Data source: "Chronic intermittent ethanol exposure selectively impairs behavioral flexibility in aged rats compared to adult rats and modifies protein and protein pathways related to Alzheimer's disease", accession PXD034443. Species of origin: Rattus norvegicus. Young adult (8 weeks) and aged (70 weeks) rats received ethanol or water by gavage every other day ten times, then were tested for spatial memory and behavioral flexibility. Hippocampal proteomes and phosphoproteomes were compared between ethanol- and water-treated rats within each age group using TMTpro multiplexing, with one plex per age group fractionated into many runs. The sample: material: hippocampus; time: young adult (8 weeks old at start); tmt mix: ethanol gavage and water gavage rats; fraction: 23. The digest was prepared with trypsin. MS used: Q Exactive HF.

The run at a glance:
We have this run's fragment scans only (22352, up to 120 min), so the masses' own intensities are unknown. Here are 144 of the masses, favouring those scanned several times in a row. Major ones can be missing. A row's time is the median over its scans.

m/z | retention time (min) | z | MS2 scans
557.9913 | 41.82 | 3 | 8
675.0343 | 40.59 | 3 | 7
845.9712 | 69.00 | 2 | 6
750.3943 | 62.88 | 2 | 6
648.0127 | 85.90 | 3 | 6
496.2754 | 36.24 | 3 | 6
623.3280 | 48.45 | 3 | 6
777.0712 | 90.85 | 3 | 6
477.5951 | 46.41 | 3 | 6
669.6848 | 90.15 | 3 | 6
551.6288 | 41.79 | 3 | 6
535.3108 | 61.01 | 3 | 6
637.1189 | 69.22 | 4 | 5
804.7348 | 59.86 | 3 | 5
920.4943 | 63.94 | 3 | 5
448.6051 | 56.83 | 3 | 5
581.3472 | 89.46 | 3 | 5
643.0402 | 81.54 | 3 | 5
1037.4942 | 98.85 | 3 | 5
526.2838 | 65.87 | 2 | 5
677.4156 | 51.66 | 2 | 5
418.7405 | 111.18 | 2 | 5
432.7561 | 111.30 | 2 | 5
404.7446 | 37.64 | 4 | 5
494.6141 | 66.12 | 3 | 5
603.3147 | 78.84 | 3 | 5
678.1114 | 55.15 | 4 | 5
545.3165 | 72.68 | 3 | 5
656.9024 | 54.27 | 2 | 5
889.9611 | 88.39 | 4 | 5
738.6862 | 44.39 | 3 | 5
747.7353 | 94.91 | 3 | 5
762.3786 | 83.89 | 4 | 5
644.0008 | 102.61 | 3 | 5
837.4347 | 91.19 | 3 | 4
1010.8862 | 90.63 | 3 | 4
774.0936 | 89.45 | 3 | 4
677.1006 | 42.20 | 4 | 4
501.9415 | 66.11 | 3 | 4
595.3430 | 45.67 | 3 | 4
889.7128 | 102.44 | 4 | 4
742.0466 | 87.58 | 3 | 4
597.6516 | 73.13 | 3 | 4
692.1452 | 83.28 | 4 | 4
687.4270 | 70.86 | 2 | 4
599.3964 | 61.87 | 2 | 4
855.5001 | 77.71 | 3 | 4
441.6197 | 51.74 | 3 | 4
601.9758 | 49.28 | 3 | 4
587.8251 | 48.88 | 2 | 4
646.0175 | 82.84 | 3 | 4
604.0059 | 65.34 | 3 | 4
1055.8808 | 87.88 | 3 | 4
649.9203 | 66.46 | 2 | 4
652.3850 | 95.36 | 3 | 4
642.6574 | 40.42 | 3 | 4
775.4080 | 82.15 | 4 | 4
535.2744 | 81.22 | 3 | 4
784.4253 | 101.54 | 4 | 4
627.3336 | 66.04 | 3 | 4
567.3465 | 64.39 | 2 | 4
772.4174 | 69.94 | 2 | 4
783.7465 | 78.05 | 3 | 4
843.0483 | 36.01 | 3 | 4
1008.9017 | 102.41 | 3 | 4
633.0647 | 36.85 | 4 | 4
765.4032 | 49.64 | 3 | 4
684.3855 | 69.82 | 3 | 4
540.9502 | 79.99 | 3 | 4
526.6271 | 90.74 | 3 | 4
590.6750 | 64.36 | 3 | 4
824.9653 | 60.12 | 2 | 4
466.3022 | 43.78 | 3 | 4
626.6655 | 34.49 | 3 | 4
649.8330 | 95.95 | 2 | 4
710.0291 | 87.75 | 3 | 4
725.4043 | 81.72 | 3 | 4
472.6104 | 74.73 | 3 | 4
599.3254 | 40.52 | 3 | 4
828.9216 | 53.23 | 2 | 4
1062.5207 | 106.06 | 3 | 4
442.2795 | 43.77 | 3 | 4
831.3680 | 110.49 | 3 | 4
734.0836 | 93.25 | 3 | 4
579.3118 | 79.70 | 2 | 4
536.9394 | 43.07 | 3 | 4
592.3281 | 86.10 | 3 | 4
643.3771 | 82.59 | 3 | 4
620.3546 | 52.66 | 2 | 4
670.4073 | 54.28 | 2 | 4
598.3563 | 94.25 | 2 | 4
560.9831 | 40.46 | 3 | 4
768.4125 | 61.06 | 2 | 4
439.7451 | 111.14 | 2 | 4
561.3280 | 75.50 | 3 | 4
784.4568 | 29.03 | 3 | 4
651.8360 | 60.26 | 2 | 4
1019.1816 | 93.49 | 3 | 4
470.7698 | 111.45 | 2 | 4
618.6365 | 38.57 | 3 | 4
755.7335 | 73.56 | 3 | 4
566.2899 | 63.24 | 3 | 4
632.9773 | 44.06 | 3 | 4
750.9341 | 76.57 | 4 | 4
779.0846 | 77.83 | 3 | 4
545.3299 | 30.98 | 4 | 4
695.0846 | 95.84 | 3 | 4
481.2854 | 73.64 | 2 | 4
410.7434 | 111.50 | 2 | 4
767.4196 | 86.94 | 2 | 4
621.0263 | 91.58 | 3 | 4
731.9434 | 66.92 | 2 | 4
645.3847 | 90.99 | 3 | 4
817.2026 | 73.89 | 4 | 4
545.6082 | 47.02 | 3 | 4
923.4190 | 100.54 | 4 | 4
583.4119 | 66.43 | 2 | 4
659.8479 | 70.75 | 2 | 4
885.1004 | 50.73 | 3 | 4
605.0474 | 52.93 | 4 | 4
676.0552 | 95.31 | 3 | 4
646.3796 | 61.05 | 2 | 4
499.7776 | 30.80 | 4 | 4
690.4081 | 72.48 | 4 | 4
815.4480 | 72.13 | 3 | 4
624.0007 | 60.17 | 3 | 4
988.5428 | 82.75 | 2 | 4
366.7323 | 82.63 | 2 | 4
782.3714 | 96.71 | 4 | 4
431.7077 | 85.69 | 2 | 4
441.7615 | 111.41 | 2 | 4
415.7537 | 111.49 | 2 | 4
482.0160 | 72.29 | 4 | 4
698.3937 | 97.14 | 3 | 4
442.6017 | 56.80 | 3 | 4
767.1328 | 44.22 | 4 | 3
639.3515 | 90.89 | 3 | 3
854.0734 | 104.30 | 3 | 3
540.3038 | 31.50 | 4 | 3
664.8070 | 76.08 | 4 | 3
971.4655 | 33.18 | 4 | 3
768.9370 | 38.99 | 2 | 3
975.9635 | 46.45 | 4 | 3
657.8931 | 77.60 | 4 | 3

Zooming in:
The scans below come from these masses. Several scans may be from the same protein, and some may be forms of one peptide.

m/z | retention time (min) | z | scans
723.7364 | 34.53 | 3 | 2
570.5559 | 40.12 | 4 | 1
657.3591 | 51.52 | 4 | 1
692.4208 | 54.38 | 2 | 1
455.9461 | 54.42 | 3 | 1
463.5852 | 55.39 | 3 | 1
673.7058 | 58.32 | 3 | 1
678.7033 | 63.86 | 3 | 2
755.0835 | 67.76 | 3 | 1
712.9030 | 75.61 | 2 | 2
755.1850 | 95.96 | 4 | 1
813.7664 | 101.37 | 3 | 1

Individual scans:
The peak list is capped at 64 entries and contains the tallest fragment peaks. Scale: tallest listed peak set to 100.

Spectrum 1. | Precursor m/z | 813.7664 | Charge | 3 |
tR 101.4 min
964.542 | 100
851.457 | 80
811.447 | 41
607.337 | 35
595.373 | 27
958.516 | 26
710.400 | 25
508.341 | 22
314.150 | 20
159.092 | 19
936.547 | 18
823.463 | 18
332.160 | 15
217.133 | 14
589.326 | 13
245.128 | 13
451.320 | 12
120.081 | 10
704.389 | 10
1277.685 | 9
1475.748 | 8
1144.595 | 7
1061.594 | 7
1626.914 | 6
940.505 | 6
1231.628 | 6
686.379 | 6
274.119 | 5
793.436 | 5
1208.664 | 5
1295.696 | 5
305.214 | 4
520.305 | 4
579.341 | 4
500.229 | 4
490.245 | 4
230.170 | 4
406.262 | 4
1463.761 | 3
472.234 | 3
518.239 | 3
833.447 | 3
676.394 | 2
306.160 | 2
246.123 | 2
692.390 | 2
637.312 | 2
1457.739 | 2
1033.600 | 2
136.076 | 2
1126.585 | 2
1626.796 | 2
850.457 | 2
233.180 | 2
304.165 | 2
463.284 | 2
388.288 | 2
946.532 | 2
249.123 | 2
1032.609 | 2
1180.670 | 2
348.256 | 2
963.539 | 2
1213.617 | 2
Fragment assignments:
  451.320 y1
  508.341 y2
  595.373 y3
  710.400 y4
  811.447 y5
  958.516 y6
  1144.595 y7
  1231.628 y8
  1475.748 y10
  406.262 b1
  463.284 b2
  520.305 b3
  607.337 b4
  704.389 b5
  851.457 b6
  964.542 b7
  1061.594 b8
  1208.664 b9
  1295.696 b10
  692.390 y4-H2O
  793.436 y5-H2O
  940.505 y6-H2O
  1126.585 y7-H2O
  1213.617 y8-H2O
  1457.739 y10-H2O
  589.326 b4-H2O
  686.379 b5-H2O
  833.447 b6-H2O
  946.532 b7-H2O
  1277.685 b10-H2O
  1463.761 b11-H2O
  579.341 a4
  676.394 a5
  823.463 a6
  936.547 a7
  1033.600 a8
  1180.670 a9
  217.133 int. PF-CO
  245.128 int. PF
  246.123 int. SW-CO
  249.123 int. FT
  274.119 int. SW
  314.150 int. SPF-H2O
  332.160 int. SPF
  518.239 int. PFSW
  120.081 Imm-F
  159.092 Imm-W
  305.214 intact tag
Suggested sequence: [TMTpro]-TGGSPFLPFSWFTDSGK[TMTpro], probability 0.99
Protein: RCG33781, isoform CRA_b (Samd14, A6HI78)

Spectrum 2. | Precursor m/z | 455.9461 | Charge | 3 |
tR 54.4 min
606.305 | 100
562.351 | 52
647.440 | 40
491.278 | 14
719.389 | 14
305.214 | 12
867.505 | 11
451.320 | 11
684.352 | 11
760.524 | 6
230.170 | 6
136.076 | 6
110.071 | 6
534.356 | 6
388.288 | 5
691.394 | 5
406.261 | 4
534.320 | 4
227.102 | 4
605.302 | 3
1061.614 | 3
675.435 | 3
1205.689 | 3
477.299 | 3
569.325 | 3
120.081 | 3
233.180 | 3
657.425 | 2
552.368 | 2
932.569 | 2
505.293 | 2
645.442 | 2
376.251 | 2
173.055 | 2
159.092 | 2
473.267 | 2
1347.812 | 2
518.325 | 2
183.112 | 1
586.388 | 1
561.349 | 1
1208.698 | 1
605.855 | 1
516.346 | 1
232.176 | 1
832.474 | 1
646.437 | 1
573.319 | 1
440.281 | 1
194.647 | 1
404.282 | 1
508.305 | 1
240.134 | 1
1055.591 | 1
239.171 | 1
Fragment assignments:
  451.320 y1
  534.356 y2
  647.440 y3
  760.524 y4
  932.569 y6
  491.278 b2
  606.305 b3
  719.389 b4
  832.474 b5
  516.346 y2-H2O
  473.267 b2-H2O
  406.261 a1
  691.394 a4
  173.055 int. GD
  305.214 intact tag
Suggested sequence: [TMTpro]-EGDLLT[Dehydrated]K[TMTpro], probability 0.90
Protein: Cytoplasmic FMR1-interacting protein (Cyfip2, A0A0G2JT63)

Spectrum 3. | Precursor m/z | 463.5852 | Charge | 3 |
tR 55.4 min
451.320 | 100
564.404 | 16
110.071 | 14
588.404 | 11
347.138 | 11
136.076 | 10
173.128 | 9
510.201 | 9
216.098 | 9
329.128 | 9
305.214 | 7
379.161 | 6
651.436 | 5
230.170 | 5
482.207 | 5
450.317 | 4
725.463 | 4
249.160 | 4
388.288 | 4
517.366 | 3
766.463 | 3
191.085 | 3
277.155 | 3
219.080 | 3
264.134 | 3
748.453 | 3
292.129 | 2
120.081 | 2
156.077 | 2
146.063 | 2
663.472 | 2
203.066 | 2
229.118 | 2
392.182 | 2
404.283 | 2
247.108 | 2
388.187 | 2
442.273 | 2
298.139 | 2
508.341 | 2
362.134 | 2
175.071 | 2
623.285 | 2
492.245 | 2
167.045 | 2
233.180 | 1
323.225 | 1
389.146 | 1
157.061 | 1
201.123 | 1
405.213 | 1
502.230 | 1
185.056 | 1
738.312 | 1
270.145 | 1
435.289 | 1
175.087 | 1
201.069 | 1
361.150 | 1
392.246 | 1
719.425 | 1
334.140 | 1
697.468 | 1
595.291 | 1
Fragment assignments:
  451.320 y1
  564.404 y2
  651.436 y3
  766.463 y4
  219.080 b2
  347.138 b3
  510.201 b4
  623.285 b5
  738.312 b6
  748.453 y4-H2O
  201.069 b2-H2O
  329.128 b3-H2O
  191.085 a2
  482.207 a4
  595.291 a5
  173.128 int. SL-CO
  175.071 int. DS-CO
  185.056 int. DS-H2O
  201.123 int. SL
  203.066 int. DS
  216.098 int. SQ
  229.118 int. LD
  249.160 int. YL-CO
  264.134 int. QY-CO
  277.155 int. YL
  292.129 int. QY
  361.150 int. SQY-H2O
  379.161 int. SQY
  392.182 int. YLD
  405.213 int. QYL
  492.245 int. SQYL
  136.076 Imm-Y
  305.214 intact tag
Suggested sequence: MSQYLDSLK[TMTpro], probability 0.99
Protein: NADH-cytochrome b5 reductase 1 (Cyb5r1, Q5EB81)

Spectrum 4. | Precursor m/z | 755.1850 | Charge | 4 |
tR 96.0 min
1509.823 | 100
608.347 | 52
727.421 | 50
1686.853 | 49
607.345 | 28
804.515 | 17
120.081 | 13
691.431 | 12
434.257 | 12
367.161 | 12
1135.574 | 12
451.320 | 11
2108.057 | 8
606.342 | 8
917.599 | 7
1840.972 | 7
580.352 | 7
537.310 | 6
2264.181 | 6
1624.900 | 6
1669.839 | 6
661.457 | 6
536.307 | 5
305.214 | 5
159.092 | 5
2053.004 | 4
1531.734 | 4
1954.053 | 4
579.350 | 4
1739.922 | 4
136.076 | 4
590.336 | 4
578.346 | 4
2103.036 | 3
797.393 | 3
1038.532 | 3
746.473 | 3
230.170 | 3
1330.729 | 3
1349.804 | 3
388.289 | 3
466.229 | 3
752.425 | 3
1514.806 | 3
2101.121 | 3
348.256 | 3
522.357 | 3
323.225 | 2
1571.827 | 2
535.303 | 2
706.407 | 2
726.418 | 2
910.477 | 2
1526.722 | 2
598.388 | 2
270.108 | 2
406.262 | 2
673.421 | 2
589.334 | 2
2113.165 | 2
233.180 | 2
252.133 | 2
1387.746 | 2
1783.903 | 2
Fragment assignments:
  1135.574 y10
  1624.900 y12
  1739.922 y13
  1840.972 y14
  1954.053 y15
  2101.121 y16
  578.346 b3
  691.431 b4
  804.515 b5
  917.599 b6
  673.421 b4-H2O
  120.081 Imm-F
  305.214 intact tag
Suggested sequence: [TMTpro]-SVSLIIFLTDGK[TMTpro]PTFGETNTLR, probability 0.90
Protein: Inter-alpha-trypsin inhibitor heavy chain 5 (Itih5, M0RAR2)

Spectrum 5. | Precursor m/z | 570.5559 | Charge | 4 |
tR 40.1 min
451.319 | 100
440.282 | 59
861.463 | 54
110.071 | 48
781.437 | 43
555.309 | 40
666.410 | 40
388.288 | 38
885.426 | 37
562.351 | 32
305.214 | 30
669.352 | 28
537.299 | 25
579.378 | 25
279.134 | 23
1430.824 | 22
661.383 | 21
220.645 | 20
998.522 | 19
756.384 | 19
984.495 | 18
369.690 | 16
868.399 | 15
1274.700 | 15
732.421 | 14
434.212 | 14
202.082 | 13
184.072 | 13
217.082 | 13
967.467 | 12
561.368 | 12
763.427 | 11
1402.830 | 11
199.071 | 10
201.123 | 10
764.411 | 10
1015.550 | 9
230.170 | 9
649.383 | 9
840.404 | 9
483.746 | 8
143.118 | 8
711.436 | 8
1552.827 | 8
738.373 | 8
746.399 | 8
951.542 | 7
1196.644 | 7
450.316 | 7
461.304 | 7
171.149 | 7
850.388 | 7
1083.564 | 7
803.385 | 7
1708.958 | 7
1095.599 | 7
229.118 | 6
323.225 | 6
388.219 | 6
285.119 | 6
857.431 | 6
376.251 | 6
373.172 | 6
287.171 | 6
Fragment assignments:
  451.319 y1
  579.378 y2
  666.410 y3
  781.437 y4
  951.542 y6
  1095.599 y8
  1196.644 y9
  555.309 b2
  669.352 b3
  756.384 b4
  885.426 b5
  984.495 b6
  1083.564 b7
  561.368 y2-H2O
  562.351 y2-NH3
  649.383 y3-NH3
  763.427 y4-H2O
  764.411 y4-NH3
  537.299 b2-H2O
  738.373 b4-H2O
  868.399 b5-NH3
  967.467 b6-NH3
  440.282 a1
  857.431 a5
  184.072 int. SN-H2O
  199.071 int. SE-H2O
  201.123 int. VT
  202.082 int. SN
  217.082 int. SE
  229.118 int. EV
  373.172 int. SGLD
  305.214 intact tag
Suggested sequence: [TMTpro]-YSNSEVVTGSGLDSQK[TMTpro], probability 0.99
Protein: Cytoplasmic FMR1-interacting protein (Cyfip2, A0A0G2JT63)

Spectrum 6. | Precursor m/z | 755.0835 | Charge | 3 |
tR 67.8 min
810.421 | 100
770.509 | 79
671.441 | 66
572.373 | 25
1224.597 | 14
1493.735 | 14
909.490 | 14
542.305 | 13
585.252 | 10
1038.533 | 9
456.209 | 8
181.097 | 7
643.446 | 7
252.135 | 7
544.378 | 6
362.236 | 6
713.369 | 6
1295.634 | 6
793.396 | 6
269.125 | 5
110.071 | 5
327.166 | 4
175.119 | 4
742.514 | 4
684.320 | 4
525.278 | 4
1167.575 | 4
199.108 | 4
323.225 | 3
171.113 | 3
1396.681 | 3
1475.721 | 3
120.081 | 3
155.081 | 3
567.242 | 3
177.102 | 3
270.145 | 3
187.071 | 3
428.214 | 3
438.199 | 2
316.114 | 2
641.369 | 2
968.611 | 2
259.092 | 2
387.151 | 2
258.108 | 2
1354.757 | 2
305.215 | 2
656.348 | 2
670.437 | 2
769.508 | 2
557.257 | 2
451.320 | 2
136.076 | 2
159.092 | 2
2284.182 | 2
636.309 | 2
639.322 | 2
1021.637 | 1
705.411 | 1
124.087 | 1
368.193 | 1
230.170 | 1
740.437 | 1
Fragment assignments:
  175.119 y1
  542.305 y5
  656.348 y6
  713.369 y7
  810.421 y8
  909.490 y9
  1038.533 y10
  1167.575 y11
  1224.597 y12
  1295.634 y13
  1396.681 y14
  1493.735 y15
  362.236 b1
  572.373 b3
  671.441 b4
  770.509 b5
  968.611 b7
  1354.757 b11
  525.278 y5-NH3
  639.322 y6-NH3
  793.396 y8-NH3
  1475.721 y15-H2O
  1021.637 b8-H2O
  544.378 a3
  643.446 a4
  742.514 a5
  155.081 int. PG
  171.113 int. PT-CO
  181.097 int. PT-H2O
  187.071 int. GE
  199.108 int. PT
  252.135 int. PTA-H2O
  258.108 int. AGE
  259.092 int. EE
  269.125 int. PGN
  270.145 int. PTA
  316.114 int. GEE
  327.166 int. PTAG
  368.193 int. VPGN
  387.151 int. AGEE
  456.209 int. PTAGE
  585.252 int. PTAGEE
  305.215 intact tag
Suggested sequence: [TMTpro]-GPIVVPTAGEEVPGNPGNVR, probability 0.99
Protein: Cytosolic carboxypeptidase 1 (Agtpbp1, A6KAI4)

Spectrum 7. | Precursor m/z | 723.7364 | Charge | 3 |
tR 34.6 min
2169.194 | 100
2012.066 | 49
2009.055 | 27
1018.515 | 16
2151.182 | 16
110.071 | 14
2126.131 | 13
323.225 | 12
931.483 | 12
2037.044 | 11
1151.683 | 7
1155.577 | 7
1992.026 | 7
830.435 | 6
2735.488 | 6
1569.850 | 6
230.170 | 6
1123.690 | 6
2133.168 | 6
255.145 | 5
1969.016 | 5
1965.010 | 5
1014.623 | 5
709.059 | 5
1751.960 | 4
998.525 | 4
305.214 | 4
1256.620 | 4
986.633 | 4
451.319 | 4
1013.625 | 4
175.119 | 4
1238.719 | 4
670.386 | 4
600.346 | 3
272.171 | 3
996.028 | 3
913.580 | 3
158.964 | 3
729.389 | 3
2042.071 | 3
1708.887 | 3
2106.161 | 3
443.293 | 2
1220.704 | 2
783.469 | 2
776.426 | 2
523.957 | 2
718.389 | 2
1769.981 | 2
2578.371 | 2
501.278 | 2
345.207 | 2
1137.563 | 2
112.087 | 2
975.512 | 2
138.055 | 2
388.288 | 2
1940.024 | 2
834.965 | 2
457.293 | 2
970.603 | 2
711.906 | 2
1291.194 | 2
Fragment assignments:
  175.119 y1
  272.171 y2
  501.278 y4
  600.346 y5
  729.389 y6
  830.435 y7
  931.483 y8
  1018.515 y9
  1155.577 y10
  1256.620 y11
  1708.887 y15
  913.580 b5
  457.293 b5(2+)
  1014.623 b6
  1151.683 b7
  1238.719 b8
  670.386 b9(2+)
  1569.850 b11
  834.965 b12(2+)
  1769.981 b13
  255.145 y2-NH3
  1137.563 y10-H2O
  783.469 b4-NH3
  1220.704 b8-H2O
  711.906 b10-H2O(2+)
  776.426 b11-H2O(2+)
  1751.960 b13-H2O
  986.633 a6
  1123.690 a7
  2169.194 p
  110.071 Imm-H
  112.087 Imm-R-NH3
  305.214 intact tag
Suggested sequence: [TMTpro]-RPELLTHSTTEVTQPR, probability 0.99
Protein: General transcription factor II-I (Gtf2i, Q5U2Y1)

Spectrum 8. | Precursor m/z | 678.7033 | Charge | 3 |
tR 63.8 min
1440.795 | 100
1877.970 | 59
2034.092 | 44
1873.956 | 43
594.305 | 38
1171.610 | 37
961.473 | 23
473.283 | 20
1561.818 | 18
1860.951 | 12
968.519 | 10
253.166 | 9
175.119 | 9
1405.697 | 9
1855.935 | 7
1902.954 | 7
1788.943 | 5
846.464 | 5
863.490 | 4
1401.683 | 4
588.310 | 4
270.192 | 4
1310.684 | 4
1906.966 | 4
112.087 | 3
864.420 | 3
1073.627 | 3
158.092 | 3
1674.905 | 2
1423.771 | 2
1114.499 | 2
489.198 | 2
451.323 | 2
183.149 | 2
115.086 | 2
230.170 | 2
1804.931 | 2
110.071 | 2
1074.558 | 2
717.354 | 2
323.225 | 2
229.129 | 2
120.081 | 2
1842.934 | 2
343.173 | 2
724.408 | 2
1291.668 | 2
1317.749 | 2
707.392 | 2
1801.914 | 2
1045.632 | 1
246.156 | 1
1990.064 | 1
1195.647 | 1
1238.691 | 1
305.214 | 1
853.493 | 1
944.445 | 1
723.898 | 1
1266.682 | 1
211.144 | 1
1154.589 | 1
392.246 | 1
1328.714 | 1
Fragment assignments:
  175.119 y1
  246.156 y2
  473.283 y4
  588.310 y5
  717.354 y6
  864.420 y7
  961.473 y8
  1074.558 y9
  1171.610 y10
  1440.795 y12
  392.246 b1
  594.305 b3
  707.392 b4
  863.490 b5
  1073.627 b7
  1317.749 b9
  723.898 b10(2+)
  1561.818 b11
  1674.905 b12
  1788.943 b13
  158.092 y1-NH3
  229.129 y2-NH3
  343.173 y3-NH3
  944.445 y8-NH3
  1154.589 y10-NH3
  1310.684 y11-NH3
  1423.771 y12-NH3
  846.464 b5-NH3
  1045.632 a7
  2034.092 p
  183.149 int. PL-CO
  211.144 int. PL
  270.192 int. IR
  489.198 int. PFED
  112.087 Imm-R-NH3
  120.081 Imm-F
  305.214 intact tag
Suggested sequence: [TMTpro]-SSDIRPLPFEDLNAR, probability 0.99
Protein: Sprouty-related protein with EVH-1 domain 1 (Spred1, A6HP93)

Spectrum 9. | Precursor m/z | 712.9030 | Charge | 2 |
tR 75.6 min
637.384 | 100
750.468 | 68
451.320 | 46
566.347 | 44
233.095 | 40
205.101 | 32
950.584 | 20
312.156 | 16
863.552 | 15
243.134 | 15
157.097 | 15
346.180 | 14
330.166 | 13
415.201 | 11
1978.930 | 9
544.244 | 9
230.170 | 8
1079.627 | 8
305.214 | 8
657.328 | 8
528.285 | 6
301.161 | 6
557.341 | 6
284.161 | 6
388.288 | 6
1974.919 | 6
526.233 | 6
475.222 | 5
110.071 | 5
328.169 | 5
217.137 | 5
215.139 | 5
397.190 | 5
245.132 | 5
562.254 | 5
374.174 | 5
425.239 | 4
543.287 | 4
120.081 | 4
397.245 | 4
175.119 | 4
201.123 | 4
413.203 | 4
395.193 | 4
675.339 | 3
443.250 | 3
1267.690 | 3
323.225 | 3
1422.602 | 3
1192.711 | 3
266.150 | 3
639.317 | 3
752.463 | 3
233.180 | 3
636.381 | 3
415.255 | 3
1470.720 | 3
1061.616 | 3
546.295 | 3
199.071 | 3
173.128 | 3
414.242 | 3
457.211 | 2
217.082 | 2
Fragment assignments:
  451.320 y1
  566.347 y2
  637.384 y3
  750.468 y4
  863.552 y5
  950.584 y6
  1079.627 y7
  1192.711 y8
  233.095 b2
  346.180 b3
  475.222 b4
  562.254 b5
  675.339 b6
  1061.616 y7-H2O
  328.169 b3-H2O
  457.211 b4-H2O
  544.244 b5-H2O
  657.328 b6-H2O
  205.101 a2
  173.128 int. SL-CO
  199.071 int. ES-H2O
  201.123 int. SL
  215.139 int. LE-CO
  217.082 int. ES
  217.137 int. ML-CO
  243.134 int. LE
  245.132 int. ML
  312.156 int. LES-H2O
  330.166 int. LES
  374.174 int. MLE
  443.250 int. LESL
  305.214 intact tag
Suggested sequence: TMLESLIADK[TMTpro], probability 0.99
Protein: Cytoplasmic FMR1-interacting protein (Cyfip2, A0A0G2JT63)

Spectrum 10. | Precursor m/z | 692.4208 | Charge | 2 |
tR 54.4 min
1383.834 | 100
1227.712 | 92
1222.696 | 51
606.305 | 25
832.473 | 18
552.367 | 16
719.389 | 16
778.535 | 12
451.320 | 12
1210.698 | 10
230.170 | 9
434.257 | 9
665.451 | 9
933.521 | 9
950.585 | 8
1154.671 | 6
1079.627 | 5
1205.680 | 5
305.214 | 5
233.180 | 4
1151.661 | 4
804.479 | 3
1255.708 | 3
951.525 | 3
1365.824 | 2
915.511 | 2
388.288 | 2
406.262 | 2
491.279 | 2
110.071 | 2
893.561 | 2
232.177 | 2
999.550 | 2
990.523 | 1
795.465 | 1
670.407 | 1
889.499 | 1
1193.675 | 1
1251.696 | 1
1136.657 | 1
Relative to scan 2, the neutral mass is about 18.01 Da heavier. Recurring here: scan 2's b2, b3, b4, b5 and y1. Moved by the same mass: scan 2's y2 to 552.367, y3 to 665.451, y4 to 778.535, y6 to 950.585.
Fragment assignments:
  451.320 y1
  552.367 y2
  665.451 y3
  778.535 y4
  893.561 y5
  950.585 y6
  434.257 b1
  491.279 b2
  606.305 b3
  719.389 b4
  832.473 b5
  933.521 b6
  915.511 b6-H2O
  406.262 a1
  804.479 a5
  1383.834 p
  305.214 intact tag
Suggested sequence: [TMTpro]-EGDLLTK[TMTpro], probability 0.99
Protein: Cytoplasmic FMR1-interacting protein (Cyfip2, A0A0G2JT63)

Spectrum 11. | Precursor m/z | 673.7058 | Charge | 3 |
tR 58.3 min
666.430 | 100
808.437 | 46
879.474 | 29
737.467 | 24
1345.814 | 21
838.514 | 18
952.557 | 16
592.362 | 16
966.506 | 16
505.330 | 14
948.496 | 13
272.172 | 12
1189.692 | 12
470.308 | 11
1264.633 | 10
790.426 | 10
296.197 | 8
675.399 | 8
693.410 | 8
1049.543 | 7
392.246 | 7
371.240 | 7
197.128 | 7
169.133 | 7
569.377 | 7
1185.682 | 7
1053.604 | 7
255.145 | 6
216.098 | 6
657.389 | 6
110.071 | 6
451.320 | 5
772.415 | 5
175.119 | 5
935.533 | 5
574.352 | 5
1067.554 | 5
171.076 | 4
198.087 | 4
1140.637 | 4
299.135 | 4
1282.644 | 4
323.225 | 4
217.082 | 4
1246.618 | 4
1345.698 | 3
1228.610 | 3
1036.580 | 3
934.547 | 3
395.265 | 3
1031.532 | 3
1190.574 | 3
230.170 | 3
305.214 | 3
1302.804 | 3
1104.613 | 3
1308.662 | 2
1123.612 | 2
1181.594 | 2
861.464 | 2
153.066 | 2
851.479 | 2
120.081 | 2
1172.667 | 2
Fragment assignments:
  175.119 y1
  272.172 y2
  371.240 y3
  470.308 y4
  569.377 y5
  666.430 y6
  737.467 y7
  838.514 y8
  952.557 y9
  1053.604 y10
  1140.637 y11
  392.246 b1
  505.330 b2
  592.362 b3
  693.410 b4
  808.437 b5
  879.474 b6
  966.506 b7
  1067.554 b8
  1181.594 b9
  1282.644 b10
  255.145 y2-NH3
  934.547 y9-H2O
  935.533 y9-NH3
  1036.580 y10-NH3
  1123.612 y11-NH3
  574.352 b3-H2O
  675.399 b4-H2O
  790.426 b5-H2O
  861.464 b6-H2O
  948.496 b7-H2O
  1049.543 b8-H2O
  1264.633 b10-H2O
  851.479 a6
  169.133 int. PV-CO
  197.128 int. PV
  198.087 int. TN-H2O
  216.098 int. TN
  217.082 int. TD
  296.197 int. PVV
  395.265 int. PVVV
  305.214 intact tag
Suggested sequence: [TMTpro]-SLSTDASTNTAPVVVPR, probability 0.99
Protein: La ribonucleoprotein 4B (Larp4b, A0A8I6AUI4)

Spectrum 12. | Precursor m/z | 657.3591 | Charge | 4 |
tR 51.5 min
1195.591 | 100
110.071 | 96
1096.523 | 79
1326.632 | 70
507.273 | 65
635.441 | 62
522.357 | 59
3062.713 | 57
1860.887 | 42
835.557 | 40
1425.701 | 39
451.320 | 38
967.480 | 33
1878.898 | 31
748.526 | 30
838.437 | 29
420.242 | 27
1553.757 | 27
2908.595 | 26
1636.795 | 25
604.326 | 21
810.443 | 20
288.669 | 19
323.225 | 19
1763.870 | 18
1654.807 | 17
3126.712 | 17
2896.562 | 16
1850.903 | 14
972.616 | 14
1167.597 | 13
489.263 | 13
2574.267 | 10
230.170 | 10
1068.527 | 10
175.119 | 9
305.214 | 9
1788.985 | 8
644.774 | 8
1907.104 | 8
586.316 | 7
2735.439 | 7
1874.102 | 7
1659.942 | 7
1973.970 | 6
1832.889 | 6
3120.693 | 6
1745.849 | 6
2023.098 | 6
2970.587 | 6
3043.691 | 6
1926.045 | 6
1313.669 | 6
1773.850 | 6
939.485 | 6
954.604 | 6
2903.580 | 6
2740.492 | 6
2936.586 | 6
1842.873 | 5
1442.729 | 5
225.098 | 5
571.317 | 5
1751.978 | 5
Fragment assignments:
  451.320 y1
  522.357 y2
  635.441 y3
  748.526 y4
  835.557 y5
  972.616 y6
  1659.942 y12
  1788.985 y13
  1926.045 y14
  2023.098 y15
  420.242 b1
  507.273 b2
  604.326 b3
  838.437 b5
  967.480 b6
  1096.523 b7
  1195.591 b8
  1326.632 b9
  1425.701 b10
  1553.757 b11
  1654.807 b12
  1878.898 b14
  954.604 y6-H2O
  489.263 b2-H2O
  586.316 b3-H2O
  1636.795 b12-H2O
  1773.850 b13-H2O
  1860.887 b14-H2O
  1973.970 b15-H2O
  810.443 a5
  939.485 a6
  1068.527 a7
  1167.597 a8
  1850.903 a14
  225.098 int. HS
  110.071 Imm-H
  305.214 intact tag
Suggested sequence: [TMTpro]-DSPPHEEVMVQTHSILAK[TMTpro], probability 0.99
Protein: Cytosolic carboxypeptidase 1 (Agtpbp1, A6KAI4)

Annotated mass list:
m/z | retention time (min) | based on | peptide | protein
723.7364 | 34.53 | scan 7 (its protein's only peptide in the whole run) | [TMTpro]-RPELLTHSTTEVTQPR | Gtf2i (rests on one peptide)
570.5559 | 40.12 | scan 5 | [TMTpro]-YSNSEVVTGSGLDSQK[TMTpro] | Cyfip2
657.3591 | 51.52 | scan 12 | [TMTpro]-DSPPHEEVMVQTHSILAK[TMTpro] | Agtpbp1
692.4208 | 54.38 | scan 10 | [TMTpro]-EGDLLTK[TMTpro] | Cyfip2
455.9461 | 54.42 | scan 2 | [TMTpro]-EGDLLT[Dehydrated]K[TMTpro] | Cyfip2
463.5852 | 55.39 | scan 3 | MSQYLDSLK[TMTpro] | Cyb5r1
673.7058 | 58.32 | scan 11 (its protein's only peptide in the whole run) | [TMTpro]-SLSTDASTNTAPVVVPR | Larp4b (rests on one peptide)
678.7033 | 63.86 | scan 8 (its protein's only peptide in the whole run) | [TMTpro]-SSDIRPLPFEDLNAR | Spred1 (rests on one peptide)
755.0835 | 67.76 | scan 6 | [TMTpro]-GPIVVPTAGEEVPGNPGNVR | Agtpbp1
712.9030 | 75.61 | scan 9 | TMLESLIADK[TMTpro] | Cyfip2
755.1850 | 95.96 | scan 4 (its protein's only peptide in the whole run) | [TMTpro]-SVSLIIFLTDGK[TMTpro]PTFGETNTLR | Itih5 (rests on one peptide)
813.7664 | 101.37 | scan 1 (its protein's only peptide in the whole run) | [TMTpro]-TGGSPFLPFSWFTDSGK[TMTpro] | Samd14 (rests on one peptide)

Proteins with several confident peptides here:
- Scans 2, 5, 9 and 10: 3 peptides of Cytoplasmic FMR1-interacting protein (Cyfip2, A0A0G2JT63). These scans cover residues 366-381, 588-597 and 1101-1107 of its 1278 residues.
- Scans 6 and 12: 2 peptides of Cytosolic carboxypeptidase 1 (Agtpbp1, A6KAI4). These scans cover residues 124-141 and 454-473 of its 1219 residues.